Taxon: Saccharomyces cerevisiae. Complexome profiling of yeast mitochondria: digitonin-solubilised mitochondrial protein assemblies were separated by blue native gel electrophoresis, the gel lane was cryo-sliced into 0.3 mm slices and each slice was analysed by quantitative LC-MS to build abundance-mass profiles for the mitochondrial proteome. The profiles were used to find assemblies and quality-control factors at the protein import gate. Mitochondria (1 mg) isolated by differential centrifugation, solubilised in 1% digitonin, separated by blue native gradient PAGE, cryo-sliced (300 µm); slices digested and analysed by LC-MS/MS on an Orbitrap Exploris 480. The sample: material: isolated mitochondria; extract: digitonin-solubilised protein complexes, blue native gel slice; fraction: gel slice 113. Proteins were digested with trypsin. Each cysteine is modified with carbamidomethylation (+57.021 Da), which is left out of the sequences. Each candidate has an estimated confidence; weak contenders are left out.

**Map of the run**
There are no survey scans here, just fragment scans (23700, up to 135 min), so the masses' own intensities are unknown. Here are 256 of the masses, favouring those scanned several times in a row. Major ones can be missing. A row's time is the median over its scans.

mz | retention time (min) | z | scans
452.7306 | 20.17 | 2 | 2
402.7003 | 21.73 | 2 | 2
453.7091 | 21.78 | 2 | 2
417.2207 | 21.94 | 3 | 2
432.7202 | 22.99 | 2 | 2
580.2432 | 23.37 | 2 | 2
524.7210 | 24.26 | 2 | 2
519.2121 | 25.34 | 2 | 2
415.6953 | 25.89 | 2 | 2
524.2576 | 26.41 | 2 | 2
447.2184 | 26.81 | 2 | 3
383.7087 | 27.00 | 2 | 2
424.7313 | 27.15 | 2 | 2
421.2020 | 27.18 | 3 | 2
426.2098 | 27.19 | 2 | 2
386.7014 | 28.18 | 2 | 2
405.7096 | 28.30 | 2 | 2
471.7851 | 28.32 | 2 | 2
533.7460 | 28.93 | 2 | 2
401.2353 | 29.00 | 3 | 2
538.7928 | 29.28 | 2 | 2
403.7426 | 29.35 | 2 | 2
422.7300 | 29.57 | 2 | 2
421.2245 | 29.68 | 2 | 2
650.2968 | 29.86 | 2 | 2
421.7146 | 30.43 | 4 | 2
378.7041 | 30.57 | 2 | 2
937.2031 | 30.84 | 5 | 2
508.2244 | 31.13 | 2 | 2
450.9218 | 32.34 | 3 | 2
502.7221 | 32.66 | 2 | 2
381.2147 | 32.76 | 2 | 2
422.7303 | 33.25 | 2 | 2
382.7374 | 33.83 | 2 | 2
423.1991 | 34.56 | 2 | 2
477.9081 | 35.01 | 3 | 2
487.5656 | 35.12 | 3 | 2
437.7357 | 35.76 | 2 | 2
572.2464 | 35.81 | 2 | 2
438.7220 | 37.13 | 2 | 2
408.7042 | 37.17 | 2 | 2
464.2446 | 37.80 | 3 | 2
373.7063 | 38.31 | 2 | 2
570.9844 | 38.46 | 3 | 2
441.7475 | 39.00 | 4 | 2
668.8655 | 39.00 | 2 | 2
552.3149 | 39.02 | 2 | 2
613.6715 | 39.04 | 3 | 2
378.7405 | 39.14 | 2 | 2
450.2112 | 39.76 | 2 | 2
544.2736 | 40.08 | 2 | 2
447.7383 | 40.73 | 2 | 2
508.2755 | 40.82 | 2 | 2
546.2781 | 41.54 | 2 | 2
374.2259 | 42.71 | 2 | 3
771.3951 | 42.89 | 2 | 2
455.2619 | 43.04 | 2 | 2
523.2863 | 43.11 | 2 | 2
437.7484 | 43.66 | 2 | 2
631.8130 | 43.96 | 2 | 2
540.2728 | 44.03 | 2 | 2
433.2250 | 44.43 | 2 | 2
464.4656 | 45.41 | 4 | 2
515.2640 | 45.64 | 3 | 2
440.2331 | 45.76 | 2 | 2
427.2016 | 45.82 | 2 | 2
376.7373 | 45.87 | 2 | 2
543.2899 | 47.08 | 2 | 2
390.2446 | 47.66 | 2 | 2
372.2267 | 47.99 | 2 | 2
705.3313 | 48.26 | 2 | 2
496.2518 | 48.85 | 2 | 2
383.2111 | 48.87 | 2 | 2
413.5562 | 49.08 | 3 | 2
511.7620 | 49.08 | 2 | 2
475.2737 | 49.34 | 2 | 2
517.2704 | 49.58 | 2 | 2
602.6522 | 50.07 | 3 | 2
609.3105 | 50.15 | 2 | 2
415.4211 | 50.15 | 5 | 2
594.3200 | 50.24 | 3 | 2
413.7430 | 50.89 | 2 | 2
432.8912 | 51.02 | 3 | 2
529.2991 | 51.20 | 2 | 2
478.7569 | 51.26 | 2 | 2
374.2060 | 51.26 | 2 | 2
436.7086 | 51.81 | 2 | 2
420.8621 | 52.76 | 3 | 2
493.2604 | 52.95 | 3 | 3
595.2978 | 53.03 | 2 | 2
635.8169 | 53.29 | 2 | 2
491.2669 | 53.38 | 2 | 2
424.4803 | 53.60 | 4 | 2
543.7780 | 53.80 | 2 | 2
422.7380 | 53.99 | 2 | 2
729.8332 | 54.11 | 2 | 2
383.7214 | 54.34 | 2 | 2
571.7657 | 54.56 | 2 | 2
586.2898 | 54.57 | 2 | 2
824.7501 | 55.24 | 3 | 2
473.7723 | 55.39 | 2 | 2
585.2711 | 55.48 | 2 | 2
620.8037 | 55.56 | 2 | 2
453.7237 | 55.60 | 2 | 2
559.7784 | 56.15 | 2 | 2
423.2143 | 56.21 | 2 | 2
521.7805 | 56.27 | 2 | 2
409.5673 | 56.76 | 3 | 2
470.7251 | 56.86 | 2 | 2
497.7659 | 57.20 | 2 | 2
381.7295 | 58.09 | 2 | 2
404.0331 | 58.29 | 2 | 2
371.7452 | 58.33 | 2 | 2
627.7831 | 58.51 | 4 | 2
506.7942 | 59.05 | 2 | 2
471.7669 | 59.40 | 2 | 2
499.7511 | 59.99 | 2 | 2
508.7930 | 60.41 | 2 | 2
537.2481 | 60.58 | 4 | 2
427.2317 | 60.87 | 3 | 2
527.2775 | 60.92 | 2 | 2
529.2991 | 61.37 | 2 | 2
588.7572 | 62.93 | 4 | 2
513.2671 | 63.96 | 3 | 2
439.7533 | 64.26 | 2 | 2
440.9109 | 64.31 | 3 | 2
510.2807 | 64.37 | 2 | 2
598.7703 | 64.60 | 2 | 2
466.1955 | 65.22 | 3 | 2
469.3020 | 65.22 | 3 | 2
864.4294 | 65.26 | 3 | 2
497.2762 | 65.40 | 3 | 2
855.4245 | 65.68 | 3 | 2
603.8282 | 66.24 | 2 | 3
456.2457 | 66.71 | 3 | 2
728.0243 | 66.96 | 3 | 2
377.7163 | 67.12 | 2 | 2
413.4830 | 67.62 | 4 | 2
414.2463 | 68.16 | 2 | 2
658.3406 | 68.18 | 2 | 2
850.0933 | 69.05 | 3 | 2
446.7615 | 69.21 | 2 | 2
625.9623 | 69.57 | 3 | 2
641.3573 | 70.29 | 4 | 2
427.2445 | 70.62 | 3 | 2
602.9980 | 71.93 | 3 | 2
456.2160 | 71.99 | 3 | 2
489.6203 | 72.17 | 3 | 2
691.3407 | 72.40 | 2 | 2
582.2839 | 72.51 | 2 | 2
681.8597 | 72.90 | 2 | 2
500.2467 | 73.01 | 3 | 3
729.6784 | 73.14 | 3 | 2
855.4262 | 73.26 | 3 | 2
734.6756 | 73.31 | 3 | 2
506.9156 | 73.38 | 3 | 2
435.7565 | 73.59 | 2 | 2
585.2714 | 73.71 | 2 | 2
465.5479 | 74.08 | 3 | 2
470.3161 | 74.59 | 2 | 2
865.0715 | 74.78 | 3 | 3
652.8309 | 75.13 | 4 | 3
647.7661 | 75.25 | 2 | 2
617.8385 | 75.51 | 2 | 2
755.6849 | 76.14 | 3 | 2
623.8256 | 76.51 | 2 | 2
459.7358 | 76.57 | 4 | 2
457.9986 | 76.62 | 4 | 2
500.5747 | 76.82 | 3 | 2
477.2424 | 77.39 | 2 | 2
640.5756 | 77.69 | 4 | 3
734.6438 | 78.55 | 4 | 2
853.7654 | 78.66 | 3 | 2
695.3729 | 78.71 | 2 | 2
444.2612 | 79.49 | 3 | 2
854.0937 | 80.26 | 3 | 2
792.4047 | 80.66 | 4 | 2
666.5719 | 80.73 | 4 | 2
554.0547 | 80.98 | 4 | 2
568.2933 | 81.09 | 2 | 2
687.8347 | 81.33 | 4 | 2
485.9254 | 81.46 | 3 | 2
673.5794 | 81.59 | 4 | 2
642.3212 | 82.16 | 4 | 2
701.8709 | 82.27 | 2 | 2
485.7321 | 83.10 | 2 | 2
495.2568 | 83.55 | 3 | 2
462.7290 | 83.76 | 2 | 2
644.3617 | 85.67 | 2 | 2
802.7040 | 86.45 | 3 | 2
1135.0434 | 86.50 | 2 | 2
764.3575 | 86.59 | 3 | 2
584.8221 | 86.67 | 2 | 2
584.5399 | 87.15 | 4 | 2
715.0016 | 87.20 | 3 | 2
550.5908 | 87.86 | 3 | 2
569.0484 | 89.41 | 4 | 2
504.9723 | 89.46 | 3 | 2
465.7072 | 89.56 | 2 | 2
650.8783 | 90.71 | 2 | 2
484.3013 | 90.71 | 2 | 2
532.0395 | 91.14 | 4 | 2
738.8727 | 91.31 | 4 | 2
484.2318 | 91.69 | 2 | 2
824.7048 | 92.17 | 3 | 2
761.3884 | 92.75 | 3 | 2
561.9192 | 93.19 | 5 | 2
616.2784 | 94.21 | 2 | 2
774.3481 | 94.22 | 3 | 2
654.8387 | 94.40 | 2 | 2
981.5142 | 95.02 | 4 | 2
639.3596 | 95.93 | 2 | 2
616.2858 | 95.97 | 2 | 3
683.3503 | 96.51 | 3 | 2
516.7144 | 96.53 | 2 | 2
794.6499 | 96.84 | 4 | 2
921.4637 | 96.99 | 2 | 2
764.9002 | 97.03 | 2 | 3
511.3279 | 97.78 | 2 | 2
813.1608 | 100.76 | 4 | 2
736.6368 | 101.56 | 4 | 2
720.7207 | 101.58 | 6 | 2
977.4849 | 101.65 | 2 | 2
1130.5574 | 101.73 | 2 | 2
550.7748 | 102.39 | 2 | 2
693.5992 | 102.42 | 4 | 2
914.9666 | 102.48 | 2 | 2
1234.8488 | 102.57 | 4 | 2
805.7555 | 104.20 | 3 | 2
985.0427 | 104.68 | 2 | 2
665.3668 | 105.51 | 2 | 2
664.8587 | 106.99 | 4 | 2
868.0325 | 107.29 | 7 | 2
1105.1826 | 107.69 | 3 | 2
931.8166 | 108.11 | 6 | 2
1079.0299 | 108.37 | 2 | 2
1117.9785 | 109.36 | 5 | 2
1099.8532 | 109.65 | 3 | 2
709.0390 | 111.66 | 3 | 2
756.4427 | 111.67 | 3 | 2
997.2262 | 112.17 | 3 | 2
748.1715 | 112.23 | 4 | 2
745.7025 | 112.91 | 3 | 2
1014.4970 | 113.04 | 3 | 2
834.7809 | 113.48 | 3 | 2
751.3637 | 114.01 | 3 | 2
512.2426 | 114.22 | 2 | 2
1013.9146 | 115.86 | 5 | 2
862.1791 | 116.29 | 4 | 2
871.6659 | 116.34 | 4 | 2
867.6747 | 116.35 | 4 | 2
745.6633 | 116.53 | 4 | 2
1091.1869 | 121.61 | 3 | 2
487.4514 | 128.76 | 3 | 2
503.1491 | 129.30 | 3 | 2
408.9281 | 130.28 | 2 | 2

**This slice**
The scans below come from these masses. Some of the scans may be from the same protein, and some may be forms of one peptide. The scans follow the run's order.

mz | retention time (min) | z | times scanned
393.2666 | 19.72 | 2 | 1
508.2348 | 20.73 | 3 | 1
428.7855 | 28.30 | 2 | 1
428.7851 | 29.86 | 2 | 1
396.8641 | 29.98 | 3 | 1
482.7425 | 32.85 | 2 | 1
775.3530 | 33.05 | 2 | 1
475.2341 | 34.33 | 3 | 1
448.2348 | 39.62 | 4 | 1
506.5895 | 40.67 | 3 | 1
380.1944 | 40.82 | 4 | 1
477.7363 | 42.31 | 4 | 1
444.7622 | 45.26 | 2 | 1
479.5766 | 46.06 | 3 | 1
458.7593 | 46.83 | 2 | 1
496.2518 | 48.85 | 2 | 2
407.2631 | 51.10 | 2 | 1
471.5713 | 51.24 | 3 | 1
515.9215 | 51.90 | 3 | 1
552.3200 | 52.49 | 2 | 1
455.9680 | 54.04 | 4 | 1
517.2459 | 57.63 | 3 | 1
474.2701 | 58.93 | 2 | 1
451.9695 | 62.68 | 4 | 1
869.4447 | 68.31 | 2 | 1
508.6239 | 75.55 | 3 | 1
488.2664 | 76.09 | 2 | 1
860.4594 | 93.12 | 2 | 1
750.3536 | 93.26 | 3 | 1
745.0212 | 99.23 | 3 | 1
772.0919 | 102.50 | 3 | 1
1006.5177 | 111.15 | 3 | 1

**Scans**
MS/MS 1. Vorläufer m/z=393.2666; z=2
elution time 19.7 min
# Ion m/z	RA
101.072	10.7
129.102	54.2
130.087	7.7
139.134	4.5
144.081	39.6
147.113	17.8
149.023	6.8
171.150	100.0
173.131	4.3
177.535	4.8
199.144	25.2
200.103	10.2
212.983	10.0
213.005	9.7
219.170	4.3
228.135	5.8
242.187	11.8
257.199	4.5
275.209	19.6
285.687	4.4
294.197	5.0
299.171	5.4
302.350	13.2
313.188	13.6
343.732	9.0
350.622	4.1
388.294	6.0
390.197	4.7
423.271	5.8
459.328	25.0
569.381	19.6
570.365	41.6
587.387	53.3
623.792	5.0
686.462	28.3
Proposed peptide: VVQALKK (0.99)
Peak assignments: 171.150 a2; 129.102 y1-18; 587.387 y5; 570.365 y5-17; 686.462 y6; 199.144 b2; 459.328 y4; 275.209 y2; 147.113 y1; 313.188 internal-QAL; 242.187 internal-LK; 101.072 immonium Q; 200.103 internal-QA; 343.732 y6^2; 130.087 y1-17; 388.294 y3; 228.135 internal-VQ; 299.171 internal-VQA; 294.197 y5^2; 257.199 y2-18; 285.687 y5-17^2

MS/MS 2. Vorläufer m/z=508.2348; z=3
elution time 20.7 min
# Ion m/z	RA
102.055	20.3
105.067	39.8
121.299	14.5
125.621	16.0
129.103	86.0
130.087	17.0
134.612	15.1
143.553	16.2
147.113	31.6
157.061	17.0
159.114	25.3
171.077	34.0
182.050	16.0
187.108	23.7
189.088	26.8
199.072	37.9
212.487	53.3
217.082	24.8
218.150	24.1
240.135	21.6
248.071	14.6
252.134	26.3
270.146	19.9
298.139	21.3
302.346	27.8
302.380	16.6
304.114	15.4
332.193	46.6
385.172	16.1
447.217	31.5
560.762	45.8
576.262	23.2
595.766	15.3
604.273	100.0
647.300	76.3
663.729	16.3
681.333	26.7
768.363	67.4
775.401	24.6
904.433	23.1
Proposed peptide: ESVSSEEKAEN[Deamidated]NAK (0.85) / ESVSSEEKAENN[Deamidated]AK (0.10)
Localization is not certain.
Peak assignments, assuming the first: 604.273 y11^2; 129.103 y1-18; 647.300 y6; 332.193 y3; 560.762 y10^2; 199.072 b2-18; 147.113 y1; 447.217 y4; 189.088 a2; 159.114 internal-SV-28; 217.082 b2; 775.401 y7; 218.150 y2; 187.108 internal-SV; 576.262 y5; 904.433 y8; 298.139 b3-18; 102.055 a1; 130.087 y1-17; 385.172 b4-18; 304.114 internal-SSE; 595.766 y11-17^2

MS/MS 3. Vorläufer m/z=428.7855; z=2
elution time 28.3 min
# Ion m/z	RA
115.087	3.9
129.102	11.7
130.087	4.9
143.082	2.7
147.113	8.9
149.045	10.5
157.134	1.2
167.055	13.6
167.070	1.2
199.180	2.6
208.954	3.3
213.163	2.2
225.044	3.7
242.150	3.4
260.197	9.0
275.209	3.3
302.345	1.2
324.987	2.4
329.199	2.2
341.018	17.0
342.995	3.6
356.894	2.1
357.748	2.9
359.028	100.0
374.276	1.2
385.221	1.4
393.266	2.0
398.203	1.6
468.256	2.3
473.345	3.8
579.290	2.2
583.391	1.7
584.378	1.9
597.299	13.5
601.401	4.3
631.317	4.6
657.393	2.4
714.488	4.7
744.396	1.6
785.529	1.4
Proposed peptide: AALQVVKK (0.99)
Peak assignments: 129.102 y1-18; 147.113 y1; 130.087 y1-17; 714.488 y6; 601.401 y5; 115.087 a2; 473.345 y4; 275.209 y2; 357.748 y6^2; 143.082 b2; 393.266 y7^2; 584.378 y5-17; 785.529 y7; 374.276 y3

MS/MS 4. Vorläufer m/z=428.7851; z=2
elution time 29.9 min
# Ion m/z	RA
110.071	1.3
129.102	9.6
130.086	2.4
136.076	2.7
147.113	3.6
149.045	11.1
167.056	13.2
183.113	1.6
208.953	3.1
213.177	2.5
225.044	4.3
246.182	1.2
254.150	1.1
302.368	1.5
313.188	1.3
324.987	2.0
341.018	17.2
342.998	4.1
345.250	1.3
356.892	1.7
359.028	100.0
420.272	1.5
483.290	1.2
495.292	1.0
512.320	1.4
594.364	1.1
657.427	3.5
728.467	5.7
Proposed peptide: KAALQVVK (0.90)
Peak assignments: 129.102 y1-18; 728.467 y7; 147.113 y1; 657.427 y6; 130.086 y1-17; 183.113 b2-17; 420.272 prec-17^2; 512.320 b5; 345.250 y3; 246.182 y2; 594.364 b6-17; 254.150 b3-17; 495.292 b5-17

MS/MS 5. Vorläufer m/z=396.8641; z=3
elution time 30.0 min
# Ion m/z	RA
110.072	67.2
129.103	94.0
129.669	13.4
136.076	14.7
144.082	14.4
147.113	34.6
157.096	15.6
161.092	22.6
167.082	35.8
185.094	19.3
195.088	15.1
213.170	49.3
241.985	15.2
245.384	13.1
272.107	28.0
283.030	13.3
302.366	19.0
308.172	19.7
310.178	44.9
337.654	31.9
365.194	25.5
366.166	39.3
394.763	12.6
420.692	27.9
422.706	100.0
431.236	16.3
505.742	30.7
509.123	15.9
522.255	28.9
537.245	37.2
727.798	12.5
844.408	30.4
Proposed peptide: IGHGGIHGDPSAA (0.70)
Peak assignments: 422.706 b9^2; 110.072 immonium H; 505.742 b11-18^2; 844.408 b9; 365.194 b4; 161.092 y2; 308.172 b3

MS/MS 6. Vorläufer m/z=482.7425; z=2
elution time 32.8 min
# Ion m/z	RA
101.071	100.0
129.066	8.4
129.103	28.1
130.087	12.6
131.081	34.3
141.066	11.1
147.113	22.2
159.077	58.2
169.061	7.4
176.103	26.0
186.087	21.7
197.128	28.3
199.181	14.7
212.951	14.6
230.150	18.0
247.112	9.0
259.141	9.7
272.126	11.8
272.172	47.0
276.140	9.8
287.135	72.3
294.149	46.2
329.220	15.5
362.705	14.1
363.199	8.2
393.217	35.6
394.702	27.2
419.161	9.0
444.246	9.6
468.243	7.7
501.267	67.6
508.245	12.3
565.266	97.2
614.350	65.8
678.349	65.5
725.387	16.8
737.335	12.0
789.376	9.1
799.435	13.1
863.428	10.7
Proposed peptide: TGQLGDVM[Oxidation]K (0.99)
Peak assignments: 101.071 immonium Q; 565.266 y5; 287.135 b3; 501.267 y5-64; 614.350 y6-64; 678.349 y6; 159.077 b2; 294.149 y2; 393.217 y3; 131.081 a2; 129.103 y1-18; 394.702 y7-18^2; 147.113 y1; 186.087 internal-GQ; 230.150 y2-64; 329.220 y3-64; 799.435 y8-64; 130.087 y1-17; 508.245 y4; 272.126 internal-GDV; 141.066 b2-18; 863.428 y8; 276.140 y2-18; 259.141 a3; 444.246 y4-64; 789.376 y7-17; 419.161 internal-GDVM[Oxidation]; 247.112 internal-VM[Oxidation]

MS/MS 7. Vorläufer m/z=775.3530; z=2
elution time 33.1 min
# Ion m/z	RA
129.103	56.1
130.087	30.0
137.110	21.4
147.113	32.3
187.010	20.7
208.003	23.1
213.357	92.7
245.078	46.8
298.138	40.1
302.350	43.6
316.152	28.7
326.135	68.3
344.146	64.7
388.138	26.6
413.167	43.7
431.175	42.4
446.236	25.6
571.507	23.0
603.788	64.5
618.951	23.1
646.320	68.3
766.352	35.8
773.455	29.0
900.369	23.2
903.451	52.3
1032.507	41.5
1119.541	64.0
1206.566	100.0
Proposed peptide: [Formyl]-ESVSSEEKAENNAK (0.85)
Peak assignments: 1206.566 y11; 326.135 b3-18; 646.320 y6; 344.146 b3; 603.788 y11^2; 1119.541 y10; 129.103 y1-18; 903.451 y8; 245.078 b2; 413.167 b4-18; 431.175 b4; 1032.507 y9; 766.352 prec-18^2; 147.113 y1; 130.087 y1-17; 316.152 a3; 446.236 y4

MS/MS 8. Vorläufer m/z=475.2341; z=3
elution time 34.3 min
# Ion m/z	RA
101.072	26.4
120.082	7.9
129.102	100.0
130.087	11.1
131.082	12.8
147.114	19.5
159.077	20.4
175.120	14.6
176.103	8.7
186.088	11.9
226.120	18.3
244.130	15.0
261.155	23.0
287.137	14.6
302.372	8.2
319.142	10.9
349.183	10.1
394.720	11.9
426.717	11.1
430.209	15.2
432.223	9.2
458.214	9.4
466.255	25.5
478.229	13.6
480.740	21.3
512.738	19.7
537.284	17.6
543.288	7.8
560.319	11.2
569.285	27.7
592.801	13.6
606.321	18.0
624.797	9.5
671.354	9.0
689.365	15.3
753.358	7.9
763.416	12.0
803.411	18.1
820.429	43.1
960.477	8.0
Relative to scan 6, this peptide measures about 459.21 Da heavier. Shared peaks include that scan's b2 and b3. Shifted by that mass: scan 6's y1 to 606.321 (y5 here), y2 to 753.358 (y6 here).
Proposed peptide: TGQLGDVM[Oxidation]KESSR (0.99)
Peak assignments: 569.285 y10^2; 101.072 immonium Q; 480.740 y9-64^2; 159.077 b2; 512.738 y9^2; 606.321 y5; 537.284 y10-64^2; 689.365 y6-64; 175.120 y1; 287.137 b3; 478.229 y4; 131.082 a2; 394.720 y7-64^2; 426.717 y7^2; 349.183 y3; 624.797 y11-17^2; 960.477 y9-64; 753.358 y6

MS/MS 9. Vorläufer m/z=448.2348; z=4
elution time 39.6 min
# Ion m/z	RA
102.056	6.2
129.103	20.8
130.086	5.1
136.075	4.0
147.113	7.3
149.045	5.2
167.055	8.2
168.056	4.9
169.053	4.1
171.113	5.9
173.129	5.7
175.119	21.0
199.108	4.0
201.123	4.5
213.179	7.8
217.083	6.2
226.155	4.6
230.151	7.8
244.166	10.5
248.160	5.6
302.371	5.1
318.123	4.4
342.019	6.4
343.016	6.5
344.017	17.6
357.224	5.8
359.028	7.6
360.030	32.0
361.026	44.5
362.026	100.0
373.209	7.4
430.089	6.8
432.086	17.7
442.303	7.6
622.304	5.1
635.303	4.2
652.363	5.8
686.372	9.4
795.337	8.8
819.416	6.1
Proposed peptide: KLSIEDSPTSSADSKPK (0.90)
Peak assignments: 129.103 y1-18; 244.166 y2; 686.372 b6; 230.151 y4^2; 442.303 b4; 147.113 y1; 102.056 immonium E; 819.416 y8; 130.086 y1-17; 226.155 y2-18

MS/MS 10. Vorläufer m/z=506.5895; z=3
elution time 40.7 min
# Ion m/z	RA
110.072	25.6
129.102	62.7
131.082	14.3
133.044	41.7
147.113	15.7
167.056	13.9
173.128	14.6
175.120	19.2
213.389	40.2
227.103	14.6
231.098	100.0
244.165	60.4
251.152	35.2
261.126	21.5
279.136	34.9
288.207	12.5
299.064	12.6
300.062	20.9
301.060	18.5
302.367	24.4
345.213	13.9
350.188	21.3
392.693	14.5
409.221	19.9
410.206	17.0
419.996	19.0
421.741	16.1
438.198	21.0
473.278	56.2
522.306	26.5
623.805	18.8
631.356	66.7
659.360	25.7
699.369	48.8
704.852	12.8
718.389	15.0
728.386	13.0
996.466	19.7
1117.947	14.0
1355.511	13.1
Proposed peptide: ASIHLHCPEGATPK (0.99)
Peak assignments: 129.102 y1-18; 244.165 y2; 473.278 y5; 699.369 y7; 133.044 immonium C(cam); 522.306 b5; 659.360 b6; 110.072 immonium H; 350.188 y7^2; 409.221 b4; 996.466 y9; 623.805 y11^2; 410.206 b7^2; 147.113 y1; 131.082 a2; 345.213 y3

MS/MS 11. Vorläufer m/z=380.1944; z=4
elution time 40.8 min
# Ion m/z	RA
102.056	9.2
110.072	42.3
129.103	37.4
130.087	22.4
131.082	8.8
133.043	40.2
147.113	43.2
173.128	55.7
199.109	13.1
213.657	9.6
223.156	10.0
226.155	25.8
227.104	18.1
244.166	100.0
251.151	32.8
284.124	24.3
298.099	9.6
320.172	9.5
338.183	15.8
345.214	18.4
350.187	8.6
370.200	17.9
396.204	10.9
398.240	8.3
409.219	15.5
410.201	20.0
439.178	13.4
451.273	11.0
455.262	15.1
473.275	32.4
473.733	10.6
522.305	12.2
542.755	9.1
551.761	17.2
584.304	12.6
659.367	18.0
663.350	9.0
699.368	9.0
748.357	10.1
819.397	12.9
The same neutral mass as scan 10, in a different charge state and at about the same time. The peaks in common include that scan's b6, b7^2, y1, y2, y3, y5, y7 and y7^2.
Proposed peptide: ASIHLHCPEGATPK (0.99)
Peak assignments: 244.166 y2; 147.113 y1; 110.072 immonium H; 133.043 immonium C(cam); 129.103 y1-18; 251.151 internal-IH; 473.275 y5; 226.155 y2-18; 284.124 internal-PEG; 130.087 y1-17; 410.201 b7^2; 345.214 y3; 227.104 internal-PE; 659.367 b6; 551.761 b10^2; 338.183 internal-SIH; 409.219 b4; 455.262 y5-18; 199.109 internal-TP; 819.397 b7; 584.304 y6-18; 522.305 b5; 223.156 internal-IH-28; 298.099 internal-HC; 320.172 internal-SIH-18; 102.056 immonium E; 542.755 b10-18^2; 699.368 y7; 131.082 a2; 350.187 y7^2; 398.240 y4-18

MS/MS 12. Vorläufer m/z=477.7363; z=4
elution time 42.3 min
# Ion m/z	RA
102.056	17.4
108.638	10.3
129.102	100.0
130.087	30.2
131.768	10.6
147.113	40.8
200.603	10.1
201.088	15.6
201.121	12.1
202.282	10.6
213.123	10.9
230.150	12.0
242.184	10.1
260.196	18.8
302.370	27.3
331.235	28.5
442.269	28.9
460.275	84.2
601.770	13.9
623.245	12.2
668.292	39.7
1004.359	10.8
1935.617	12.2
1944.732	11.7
Proposed peptide: TKDNNSEKTSDDIEALK (0.90)
Peak assignments: 129.102 y1-18; 460.275 y4; 147.113 y1; 668.292 b12^2; 130.087 y1-17; 442.269 y4-18; 331.235 y3; 260.196 y2; 102.056 immonium E; 201.088 internal-EA; 601.770 b11-18^2; 230.150 b2; 213.123 b2-17; 242.184 y2-18

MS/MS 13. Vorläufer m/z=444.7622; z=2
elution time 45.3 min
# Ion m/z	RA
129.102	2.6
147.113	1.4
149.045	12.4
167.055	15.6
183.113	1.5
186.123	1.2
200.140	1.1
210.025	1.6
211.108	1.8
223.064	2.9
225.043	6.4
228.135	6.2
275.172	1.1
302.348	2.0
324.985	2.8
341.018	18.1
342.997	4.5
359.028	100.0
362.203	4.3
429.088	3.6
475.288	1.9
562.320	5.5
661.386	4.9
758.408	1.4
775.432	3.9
Proposed peptide: INVSISQK (0.99)
Peak assignments: 228.135 b2; 562.320 y5; 661.386 y6; 362.203 y3; 775.432 y7; 129.102 y1-18; 475.288 y4; 211.108 b2-17; 758.408 y7-17; 147.113 y1; 200.140 a2; 275.172 y2

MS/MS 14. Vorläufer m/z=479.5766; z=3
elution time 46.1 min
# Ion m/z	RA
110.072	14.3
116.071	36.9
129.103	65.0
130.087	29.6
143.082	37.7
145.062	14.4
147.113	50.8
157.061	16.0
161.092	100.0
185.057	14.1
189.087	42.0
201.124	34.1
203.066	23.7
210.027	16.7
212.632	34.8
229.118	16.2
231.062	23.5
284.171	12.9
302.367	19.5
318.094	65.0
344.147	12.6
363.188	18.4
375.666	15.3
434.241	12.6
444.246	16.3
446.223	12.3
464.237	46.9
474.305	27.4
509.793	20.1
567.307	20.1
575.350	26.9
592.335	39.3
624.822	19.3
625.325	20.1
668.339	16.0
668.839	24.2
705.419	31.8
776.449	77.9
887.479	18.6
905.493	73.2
Proposed peptide: TSDDIEALKTSEK (0.99)
Peak assignments: 161.092 a2; 776.449 y7; 905.493 y8; 129.103 y1-18; 318.094 internal-SDD; 147.113 y1; 464.237 y4; 189.087 b2; 592.335 y5; 201.124 internal-DI-28; 705.419 y6; 130.087 y1-17; 668.839 y12^2 iso1; 203.066 internal-SD; 231.062 internal-DD; 625.325 y11^2 iso1; 509.793 y9^2; 567.307 y10^2; 624.822 y11^2; 887.479 y8-18; 363.188 y3; 444.246 y8-18^2; 229.118 internal-DI; 668.339 y12^2; 185.057 internal-SD-18; 344.147 internal-DDI; 446.223 y4-18

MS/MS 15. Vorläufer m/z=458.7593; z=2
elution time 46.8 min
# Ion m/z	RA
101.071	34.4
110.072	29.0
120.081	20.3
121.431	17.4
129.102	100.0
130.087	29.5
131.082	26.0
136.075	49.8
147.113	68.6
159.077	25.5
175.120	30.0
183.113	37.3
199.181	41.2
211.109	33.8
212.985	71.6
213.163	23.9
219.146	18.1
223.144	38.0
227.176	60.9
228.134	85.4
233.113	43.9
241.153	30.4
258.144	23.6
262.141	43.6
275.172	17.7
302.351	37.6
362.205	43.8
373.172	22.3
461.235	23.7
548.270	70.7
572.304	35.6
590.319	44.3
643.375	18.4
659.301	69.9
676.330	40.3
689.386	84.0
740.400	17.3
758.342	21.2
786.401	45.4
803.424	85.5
Relative to scan 13, the neutral mass is about 27.99 Da heavier. Shared peaks include scan 13's b2, y1, y2 and y3. Shifted by that mass: scan 13's y5 to 590.319, y6 to 689.386, y7 to 803.424.
Proposed peptide: INVS[Formyl]ISQK (0.80) / INVSIS[Formyl]QK (0.10)
Localization is not certain.
Peak assignments, assuming the first: 129.102 y1-18; 803.424 y7; 228.134 b2; 689.386 y6; 147.113 y1; 786.401 y7-17; 590.319 y5; 362.205 y3; 572.304 y5-18; 101.071 immonium Q; 211.109 b2-17; 130.087 y1-17; 258.144 y2-17; 275.172 y2

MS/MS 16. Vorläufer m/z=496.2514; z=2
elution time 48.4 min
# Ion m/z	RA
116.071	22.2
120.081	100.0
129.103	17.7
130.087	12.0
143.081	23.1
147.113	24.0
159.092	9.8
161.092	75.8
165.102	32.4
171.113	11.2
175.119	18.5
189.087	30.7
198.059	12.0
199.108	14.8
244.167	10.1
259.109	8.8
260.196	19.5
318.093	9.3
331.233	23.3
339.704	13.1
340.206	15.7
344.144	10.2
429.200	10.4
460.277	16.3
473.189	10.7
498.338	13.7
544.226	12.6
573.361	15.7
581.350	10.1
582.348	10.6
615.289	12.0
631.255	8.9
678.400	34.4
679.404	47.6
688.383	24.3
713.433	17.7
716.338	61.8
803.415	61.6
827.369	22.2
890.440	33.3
Compared with scan 14, this peptide measures about 445.22 Da lighter. Shared peaks include that scan's b2 and y1. Shifted by that mass: scan 14's y6 to 260.196 (y2 here), y7 to 331.233 (y3 here), y8 to 460.277 (y4 here).
Proposed peptide: TSDDIEALK (0.99)
Peak assignments: 161.092 a2; 803.415 y7; 890.440 y8; 189.087 b2; 688.383 y6; 147.113 y1; 331.233 y3; 827.369 b8-18; 260.196 y2; 129.103 y1-18; 460.277 y4; 573.361 y5; 130.087 y1-17; 473.189 internal-DDIE; 429.200 internal-DIEA; 344.144 internal-DDI; 318.093 internal-SDD

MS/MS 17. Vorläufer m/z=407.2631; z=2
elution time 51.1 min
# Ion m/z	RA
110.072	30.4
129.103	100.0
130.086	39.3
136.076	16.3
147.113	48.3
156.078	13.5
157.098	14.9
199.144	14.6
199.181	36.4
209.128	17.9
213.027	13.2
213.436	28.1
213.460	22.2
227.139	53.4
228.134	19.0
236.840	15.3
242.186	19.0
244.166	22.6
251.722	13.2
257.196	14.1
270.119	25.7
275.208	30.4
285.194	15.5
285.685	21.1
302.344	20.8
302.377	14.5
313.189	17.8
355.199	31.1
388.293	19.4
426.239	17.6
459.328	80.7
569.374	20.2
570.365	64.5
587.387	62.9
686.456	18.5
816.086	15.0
Relative to scan 1, this peptide measures about 27.99 Da heavier. Recurring here: that scan's y1, y2, y3, y4, y5 and y6. Shifted by that mass: scan 1's b2 to 227.139.
Proposed peptide: [Formyl]-VVQALKK (0.85)
Peak assignments: 129.103 y1-18; 459.328 y4; 570.365 y5-17; 587.387 y5; 227.139 b2; 147.113 y1; 130.086 y1-17; 355.199 b3; 275.208 y2; 285.685 y5-17^2; 388.293 y3; 228.134 internal-VQ; 242.186 internal-LK; 686.456 y6; 209.128 b2-18; 313.189 internal-QAL; 426.239 b4; 199.144 a2; 257.196 y2-18

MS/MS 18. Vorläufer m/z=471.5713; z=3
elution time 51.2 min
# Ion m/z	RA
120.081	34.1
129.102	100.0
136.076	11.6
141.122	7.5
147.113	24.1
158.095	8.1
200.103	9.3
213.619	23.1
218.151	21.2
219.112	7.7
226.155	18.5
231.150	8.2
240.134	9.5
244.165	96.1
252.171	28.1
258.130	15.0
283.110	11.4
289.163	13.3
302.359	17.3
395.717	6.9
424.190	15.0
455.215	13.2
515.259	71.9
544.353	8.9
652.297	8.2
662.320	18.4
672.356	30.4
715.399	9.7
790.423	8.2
Proposed peptide: M[Oxidation]YLAQKFPENR (0.99)
Peak assignments: 515.259 y4; 120.081 immonium F; 662.320 y5; 258.130 y4^2; 424.190 b3; 289.163 y2; 136.076 immonium Y; 283.110 a2; 790.423 y6; 158.095 y1-17; 395.717 y6^2

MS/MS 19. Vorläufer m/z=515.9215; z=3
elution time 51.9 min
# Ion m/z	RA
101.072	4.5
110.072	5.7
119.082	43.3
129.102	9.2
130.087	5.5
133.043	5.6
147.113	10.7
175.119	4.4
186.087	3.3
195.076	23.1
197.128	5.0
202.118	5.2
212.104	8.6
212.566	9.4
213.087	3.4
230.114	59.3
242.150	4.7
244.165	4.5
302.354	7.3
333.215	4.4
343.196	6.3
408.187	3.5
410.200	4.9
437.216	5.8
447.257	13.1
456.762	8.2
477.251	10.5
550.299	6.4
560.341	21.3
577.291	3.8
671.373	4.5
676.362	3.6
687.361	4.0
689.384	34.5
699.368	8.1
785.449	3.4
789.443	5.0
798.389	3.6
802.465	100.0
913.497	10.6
Proposed peptide: [Formyl]-ASIHLHCPEGATPK (0.30) / AS[Formyl]IHLHCPEGATPK (0.05)
Localization is not certain.
Peak assignments, assuming the first: 147.113 y1; 129.102 y1-18; 699.368 y7; 550.299 b5; 437.216 b4; 110.072 immonium H; 133.043 immonium C(cam); 130.087 y1-17; 244.165 y2; 687.361 b6

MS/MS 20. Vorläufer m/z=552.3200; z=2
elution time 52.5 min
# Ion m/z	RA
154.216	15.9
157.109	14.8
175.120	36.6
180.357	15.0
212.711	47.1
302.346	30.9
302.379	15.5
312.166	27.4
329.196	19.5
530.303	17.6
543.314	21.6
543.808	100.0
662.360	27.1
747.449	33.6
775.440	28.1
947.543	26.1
Proposed peptide: RTYIGALPGR (0.90)
Peak assignments: 543.808 prec-17^2; 175.120 y1; 775.440 b7; 312.166 y3-17; 662.360 b6; 947.543 y9; 543.314 prec-18^2; 329.196 y3; 157.109 y1-18

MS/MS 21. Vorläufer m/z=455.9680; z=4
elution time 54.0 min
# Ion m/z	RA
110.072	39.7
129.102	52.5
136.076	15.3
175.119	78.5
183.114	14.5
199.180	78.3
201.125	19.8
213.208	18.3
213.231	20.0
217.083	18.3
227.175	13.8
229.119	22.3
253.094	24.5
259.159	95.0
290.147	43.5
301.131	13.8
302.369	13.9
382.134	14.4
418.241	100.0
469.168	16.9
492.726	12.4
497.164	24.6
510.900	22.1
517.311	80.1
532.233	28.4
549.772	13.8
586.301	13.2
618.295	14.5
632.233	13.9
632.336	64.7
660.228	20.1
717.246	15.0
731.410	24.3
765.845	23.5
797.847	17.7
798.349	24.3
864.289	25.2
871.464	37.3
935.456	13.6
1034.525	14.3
Proposed peptide: ILDEDHYGM[Oxidation]VDVKDR (0.99)
Peak assignments: 418.241 y3; 259.159 y4^2; 517.311 y4; 175.119 y1; 199.180 a2; 632.336 y5; 290.147 y2; 110.072 immonium H; 871.464 y8-64; 532.233 y13^3; 497.164 internal-DEDH; 253.094 internal-DH; 731.410 y6; 798.349 y13^2 iso1; 765.845 y13-64^2; 229.119 internal-LD; 201.125 internal-LD-28; 797.847 y13^2; 136.076 immonium Y; 618.295 y10^2; 382.134 internal-EDH; 1034.525 y9-64; 549.772 y9^2; 301.131 internal-HY; 227.175 b2; 935.456 y8; 586.301 y10-64^2

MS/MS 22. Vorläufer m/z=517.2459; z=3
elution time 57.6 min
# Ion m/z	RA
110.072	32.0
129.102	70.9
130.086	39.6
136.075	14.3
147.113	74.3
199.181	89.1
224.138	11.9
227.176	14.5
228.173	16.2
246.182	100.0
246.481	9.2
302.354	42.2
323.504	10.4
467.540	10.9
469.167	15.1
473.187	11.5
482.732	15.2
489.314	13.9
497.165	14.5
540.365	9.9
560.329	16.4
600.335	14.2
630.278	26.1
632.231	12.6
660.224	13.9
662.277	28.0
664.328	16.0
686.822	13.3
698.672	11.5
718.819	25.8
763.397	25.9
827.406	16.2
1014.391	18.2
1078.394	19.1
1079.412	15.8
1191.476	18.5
Relative to scan 21, this peptide measures about 271.13 Da lighter. The peaks in common include that scan's b2. Shifted by that mass, divided by the ion's charge: that scan's y3 to 147.113 (y1 here), y4 to 246.182 (y2 here), y8 to 664.328 (y6 here), y10^2 to 482.732 (y8^2 here), y13^2 to 662.277 (y11^2 here).
Proposed peptide: ILDEDHYGM[Oxidation]VDVK (0.99)
Peak assignments: 246.182 y2; 199.181 a2; 147.113 y1; 129.102 y1-18; 130.086 y1-17; 110.072 immonium H; 662.277 y11^2; 630.278 y11-64^2; 763.397 y7-64; 718.819 y12^2; 827.406 y7; 664.328 y6; 482.732 y8^2; 497.165 internal-DEDH; 227.176 b2; 136.075 immonium Y; 600.335 y6-64; 686.822 y12-64^2; 473.187 internal-LDED

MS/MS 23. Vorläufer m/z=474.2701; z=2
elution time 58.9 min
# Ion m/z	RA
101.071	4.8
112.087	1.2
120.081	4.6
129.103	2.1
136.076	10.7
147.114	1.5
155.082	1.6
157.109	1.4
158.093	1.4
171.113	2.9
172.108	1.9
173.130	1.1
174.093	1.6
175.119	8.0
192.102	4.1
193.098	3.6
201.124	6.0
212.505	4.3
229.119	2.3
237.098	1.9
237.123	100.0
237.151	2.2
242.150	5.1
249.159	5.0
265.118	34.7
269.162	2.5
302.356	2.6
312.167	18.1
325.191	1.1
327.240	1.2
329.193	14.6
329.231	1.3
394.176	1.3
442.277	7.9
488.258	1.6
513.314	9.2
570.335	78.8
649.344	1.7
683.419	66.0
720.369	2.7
Proposed peptide: TYIGALPGR (0.99)
Peak assignments: 237.123 a2; 570.335 y6; 683.419 y7; 265.118 b2; 312.167 y3-17; 329.193 y3; 136.076 immonium Y; 513.314 y5; 175.119 y1; 442.277 y4; 242.150 internal-IGA; 171.113 internal-IG; 155.082 internal-PG; 158.093 y1-17; 157.109 y1-18; 112.087 immonium R-17

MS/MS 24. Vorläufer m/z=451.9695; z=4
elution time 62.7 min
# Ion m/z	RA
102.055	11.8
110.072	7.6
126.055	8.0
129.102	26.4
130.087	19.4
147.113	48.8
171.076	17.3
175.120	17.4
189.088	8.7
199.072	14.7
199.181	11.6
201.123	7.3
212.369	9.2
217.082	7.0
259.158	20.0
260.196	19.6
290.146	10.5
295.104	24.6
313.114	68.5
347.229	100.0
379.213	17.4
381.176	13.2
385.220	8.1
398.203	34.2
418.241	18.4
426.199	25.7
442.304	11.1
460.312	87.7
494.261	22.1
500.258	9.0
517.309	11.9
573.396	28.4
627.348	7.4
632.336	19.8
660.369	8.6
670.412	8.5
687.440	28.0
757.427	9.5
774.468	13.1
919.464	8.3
Against scan 21, this peptide measures about 15.99 Da lighter. Shared peaks include scan 21's y1, y2, y3, y4, y4^2 and y5. Shifted by that mass: that scan's y8 to 919.464.
Proposed peptide: ILDEDHYGMVDVKDR (0.90)
Peak assignments: 259.158 y4^2; 632.336 y5; 418.241 y3; 175.120 y1; 517.309 y4; 102.055 immonium E; 199.181 a2; 290.146 y2; 919.464 y8; 110.072 immonium H

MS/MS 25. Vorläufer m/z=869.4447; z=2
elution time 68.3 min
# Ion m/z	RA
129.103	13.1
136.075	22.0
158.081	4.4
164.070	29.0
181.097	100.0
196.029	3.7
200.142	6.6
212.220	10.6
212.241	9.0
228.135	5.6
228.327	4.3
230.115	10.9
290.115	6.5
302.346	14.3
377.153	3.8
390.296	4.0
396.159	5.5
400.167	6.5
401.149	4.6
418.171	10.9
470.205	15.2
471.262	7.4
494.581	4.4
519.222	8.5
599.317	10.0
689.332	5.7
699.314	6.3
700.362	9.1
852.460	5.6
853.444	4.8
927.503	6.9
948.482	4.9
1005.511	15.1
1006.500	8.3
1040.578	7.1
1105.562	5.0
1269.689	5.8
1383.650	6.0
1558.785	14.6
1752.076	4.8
Proposed peptide: NLKDYVGPPVYTTDR (0.90)
Peak assignments: 136.075 immonium Y; 1005.511 y9; 471.262 b4; 200.142 a2; 228.135 b2; 948.482 y8

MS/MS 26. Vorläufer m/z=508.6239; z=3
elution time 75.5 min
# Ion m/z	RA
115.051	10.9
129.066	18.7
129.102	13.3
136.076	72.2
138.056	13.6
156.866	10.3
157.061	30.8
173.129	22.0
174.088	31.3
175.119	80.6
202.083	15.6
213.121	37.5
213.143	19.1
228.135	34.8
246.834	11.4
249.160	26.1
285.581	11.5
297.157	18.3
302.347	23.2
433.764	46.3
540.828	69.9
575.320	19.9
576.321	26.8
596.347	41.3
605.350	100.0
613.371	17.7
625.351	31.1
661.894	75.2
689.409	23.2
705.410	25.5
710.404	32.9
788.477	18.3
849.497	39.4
Proposed peptide: NSLETIPRPLLDR (0.99)
Peak assignments: 605.350 y10^2; 175.119 y1; 661.894 y11^2; 540.828 y9^2; 433.764 y7^2; 596.347 y5-17; 849.497 y7-17; 174.088 a2; 705.410 y12^2; 297.157 b3-18; 613.371 y5; 202.083 b2

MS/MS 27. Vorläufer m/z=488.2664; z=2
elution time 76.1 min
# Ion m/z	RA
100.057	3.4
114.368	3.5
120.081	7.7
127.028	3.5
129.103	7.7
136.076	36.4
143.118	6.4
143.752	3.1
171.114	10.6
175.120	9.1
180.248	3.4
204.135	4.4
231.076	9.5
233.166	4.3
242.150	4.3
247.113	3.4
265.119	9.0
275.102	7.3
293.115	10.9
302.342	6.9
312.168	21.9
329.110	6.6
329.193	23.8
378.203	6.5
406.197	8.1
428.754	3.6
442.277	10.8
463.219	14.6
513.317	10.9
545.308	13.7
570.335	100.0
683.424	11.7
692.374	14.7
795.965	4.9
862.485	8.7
Compared with scan 23, the neutral mass is about 27.99 Da heavier. Recurring here: scan 23's y1, y3, y4, y5, y6 and y7. Moved by the same mass: scan 23's b2 to 293.115.
Proposed peptide: [Formyl]-TYIGALPGR (0.90)
Peak assignments: 570.335 y6; 136.076 immonium Y; 329.193 y3; 312.168 y3-17; 463.219 b4; 683.424 y7; 293.115 b2; 513.317 y5; 442.277 y4; 171.114 internal-IG; 175.120 y1; 265.119 a2; 406.197 b3; 275.102 b2-18; 378.203 a3; 143.118 internal-IG-28; 242.150 internal-IGA

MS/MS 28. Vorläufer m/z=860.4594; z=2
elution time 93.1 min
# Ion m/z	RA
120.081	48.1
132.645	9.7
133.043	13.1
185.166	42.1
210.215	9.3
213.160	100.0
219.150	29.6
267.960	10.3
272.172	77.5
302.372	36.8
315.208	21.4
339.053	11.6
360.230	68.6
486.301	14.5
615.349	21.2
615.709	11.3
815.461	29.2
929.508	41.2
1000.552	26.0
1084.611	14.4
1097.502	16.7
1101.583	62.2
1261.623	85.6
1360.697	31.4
Proposed peptide: VLFVCTANSLETIPR (0.99)
Peak assignments: 213.160 b2; 1261.623 y11; 272.172 y2; 360.230 b3; 1101.583 y10; 120.081 immonium F; 185.166 a2; 929.508 y8; 1360.697 y12; 815.461 y7; 1000.552 y9; 615.349 y5; 486.301 y4; 133.043 immonium C(cam)

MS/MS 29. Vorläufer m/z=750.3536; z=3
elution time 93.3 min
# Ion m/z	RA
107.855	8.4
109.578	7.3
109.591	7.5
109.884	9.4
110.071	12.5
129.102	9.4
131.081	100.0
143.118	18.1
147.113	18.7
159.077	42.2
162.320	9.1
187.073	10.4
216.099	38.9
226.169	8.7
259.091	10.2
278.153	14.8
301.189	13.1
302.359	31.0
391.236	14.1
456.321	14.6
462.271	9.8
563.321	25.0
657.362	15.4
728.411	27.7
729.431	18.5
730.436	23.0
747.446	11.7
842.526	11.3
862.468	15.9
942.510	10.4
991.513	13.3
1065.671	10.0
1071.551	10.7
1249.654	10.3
Proposed peptide: SAGLENSHVDM[Oxidation]TEDAITALMK (0.99)
Peak assignments: 131.081 a2; 159.077 b2; 216.099 b3; 563.321 y5; 147.113 y1; 729.431 y7-18; 862.468 y8; 278.153 y2; 391.236 y3; 991.513 y9; 110.071 immonium H; 747.446 y7; 187.073 internal-DA; 462.271 y4; 129.102 y1-18

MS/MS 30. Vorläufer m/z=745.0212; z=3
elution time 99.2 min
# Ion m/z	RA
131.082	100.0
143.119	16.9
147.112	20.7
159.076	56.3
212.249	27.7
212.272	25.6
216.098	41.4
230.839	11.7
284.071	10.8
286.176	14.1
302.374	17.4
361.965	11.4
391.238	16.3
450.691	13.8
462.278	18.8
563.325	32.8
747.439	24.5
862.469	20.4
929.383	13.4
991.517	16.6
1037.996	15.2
Relative to scan 29, the neutral mass is about 16.00 Da lighter. Recurring here: scan 29's b3, y1, y3, y4, y5, y7, y8 and y9.
Proposed peptide: SAGLENSHVDMTEDAITALMK (0.90)
Peak assignments: 131.082 a2; 159.076 b2; 216.098 b3; 563.325 y5; 747.439 y7; 147.112 y1; 862.469 y8; 462.278 y4; 991.517 y9; 391.238 y3; 1037.996 y19^2; 286.176 internal-AIT

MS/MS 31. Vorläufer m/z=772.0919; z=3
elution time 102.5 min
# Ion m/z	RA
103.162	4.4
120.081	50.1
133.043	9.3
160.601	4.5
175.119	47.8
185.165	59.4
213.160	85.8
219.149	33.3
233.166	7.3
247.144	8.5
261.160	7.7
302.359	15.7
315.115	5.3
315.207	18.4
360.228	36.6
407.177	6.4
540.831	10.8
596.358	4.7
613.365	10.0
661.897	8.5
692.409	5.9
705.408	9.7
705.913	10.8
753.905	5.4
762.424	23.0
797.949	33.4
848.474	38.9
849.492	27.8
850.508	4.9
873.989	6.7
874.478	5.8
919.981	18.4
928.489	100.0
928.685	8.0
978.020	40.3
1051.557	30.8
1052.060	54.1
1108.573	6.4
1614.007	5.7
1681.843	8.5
Compared with scan 26, this peptide measures about 790.40 Da heavier. Recurring here: scan 26's y1, y5, y9^2, y11^2 and y12^2.
Proposed peptide: VLFVCTANSLETIPRPLLDR (0.99)
Peak assignments: 928.489 y16^2; 213.160 b2; 185.165 a2; 1052.060 y18^2 iso1; 120.081 immonium F; 175.119 y1; 978.020 y17^2; 848.474 y15^2; 360.228 b3; 797.949 y14^2; 219.149 internal-FV-28; 1051.557 y18^2; 849.492 y7-17; 762.424 y13^2; 919.981 y16-17^2; 540.831 y9^2; 705.913 y12^2 iso1; 613.365 y5; 705.408 y12^2; 133.043 immonium C(cam); 661.897 y11^2; 247.144 internal-FV; 261.160 internal-LF; 233.166 internal-LF-28; 407.177 internal-FVC; 692.409 internal-PRPLLD

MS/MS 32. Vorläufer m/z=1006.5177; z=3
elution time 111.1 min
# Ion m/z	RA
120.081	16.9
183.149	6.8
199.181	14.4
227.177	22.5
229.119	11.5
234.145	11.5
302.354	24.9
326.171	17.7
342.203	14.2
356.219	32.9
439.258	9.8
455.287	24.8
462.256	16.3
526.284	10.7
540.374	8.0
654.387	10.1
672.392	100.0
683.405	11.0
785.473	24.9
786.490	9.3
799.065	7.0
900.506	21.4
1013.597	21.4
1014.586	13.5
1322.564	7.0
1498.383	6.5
Proposed peptide: LLEVLDPEQNNSFLDNYLDIPIDLSK (0.90)
Peak assignments: 672.392 y6; 356.219 b3; 785.473 y7; 455.287 b4; 227.177 b2; 1013.597 y9; 900.506 y8; 326.171 internal-LDP; 120.081 immonium F; 462.256 y4; 199.181 a2; 342.203 internal-LEV; 229.119 internal-EV; 234.145 y2; 683.405 b6; 654.387 y6-18; 439.258 internal-LDIP

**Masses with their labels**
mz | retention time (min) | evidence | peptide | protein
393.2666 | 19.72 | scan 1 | VVQALKK | PIM1
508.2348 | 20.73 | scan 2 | ESVSSEEKAEN[Deamidated]NAK (site uncertain) | PIM1
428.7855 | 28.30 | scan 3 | AALQVVKK | PIM1
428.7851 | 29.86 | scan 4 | KAALQVVK | PIM1
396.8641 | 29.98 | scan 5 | IGHGGIHGDPSAA (uncertain) | PIM1, if the peptide is right
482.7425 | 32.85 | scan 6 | TGQLGDVM[Oxidation]K | PIM1
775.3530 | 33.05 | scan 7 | [Formyl]-ESVSSEEKAENNAK | PIM1
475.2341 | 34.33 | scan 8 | TGQLGDVM[Oxidation]KESSR | PIM1
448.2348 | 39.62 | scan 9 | KLSIEDSPTSSADSKPK | PIM1
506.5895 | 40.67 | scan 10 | ASIHLHCPEGATPK | PIM1
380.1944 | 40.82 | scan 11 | ASIHLHCPEGATPK | PIM1
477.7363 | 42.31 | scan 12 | TKDNNSEKTSDDIEALK | PIM1
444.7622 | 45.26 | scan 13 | INVSISQK | PIM1
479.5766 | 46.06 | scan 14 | TSDDIEALKTSEK | PIM1
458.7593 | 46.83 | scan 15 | INVS[Formyl]ISQK (site uncertain) | PIM1
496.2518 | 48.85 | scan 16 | TSDDIEALK | PIM1
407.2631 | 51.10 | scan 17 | [Formyl]-VVQALKK | PIM1
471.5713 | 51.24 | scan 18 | M[Oxidation]YLAQKFPENR | PIM1
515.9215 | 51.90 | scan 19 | [Formyl]-ASIHLHCPEGATPK (only a guess) | PIM1, if the peptide is right
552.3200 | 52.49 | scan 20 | RTYIGALPGR | PIM1
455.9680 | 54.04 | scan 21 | ILDEDHYGM[Oxidation]VDVKDR | PIM1
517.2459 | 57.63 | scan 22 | ILDEDHYGM[Oxidation]VDVK | PIM1
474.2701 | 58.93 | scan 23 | TYIGALPGR | PIM1
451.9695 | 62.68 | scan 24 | ILDEDHYGMVDVKDR | PIM1
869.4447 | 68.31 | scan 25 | NLKDYVGPPVYTTDR | PIM1
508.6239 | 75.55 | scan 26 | NSLETIPRPLLDR | PIM1
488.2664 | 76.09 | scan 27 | [Formyl]-TYIGALPGR | PIM1
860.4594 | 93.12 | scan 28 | VLFVCTANSLETIPR | PIM1
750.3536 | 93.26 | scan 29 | SAGLENSHVDM[Oxidation]TEDAITALMK | PIM1
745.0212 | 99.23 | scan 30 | SAGLENSHVDMTEDAITALMK | PIM1
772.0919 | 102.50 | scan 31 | VLFVCTANSLETIPRPLLDR | PIM1
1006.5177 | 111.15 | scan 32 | LLEVLDPEQNNSFLDNYLDIPIDLSK | PIM1

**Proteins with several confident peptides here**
- Scans 1, 2, 3, 4, 6, 7, 8, 9, 10, 11, 12, 13, 14, 15, 16, 17, 18, 20, 21, 22, 23, 24, 25, 26, 27, 28, 29, 30, 31 and 32: 23 peptides of Lon protease homolog, mitochondrial (PIM1, P36775). These scans cover residues 595-609, 672-688, 717-762, 791-811, 832-870, 876-919, 963-975, 983-993 and 998-1011 of its 1133 residues. Scans 5 and 19 may belong here too.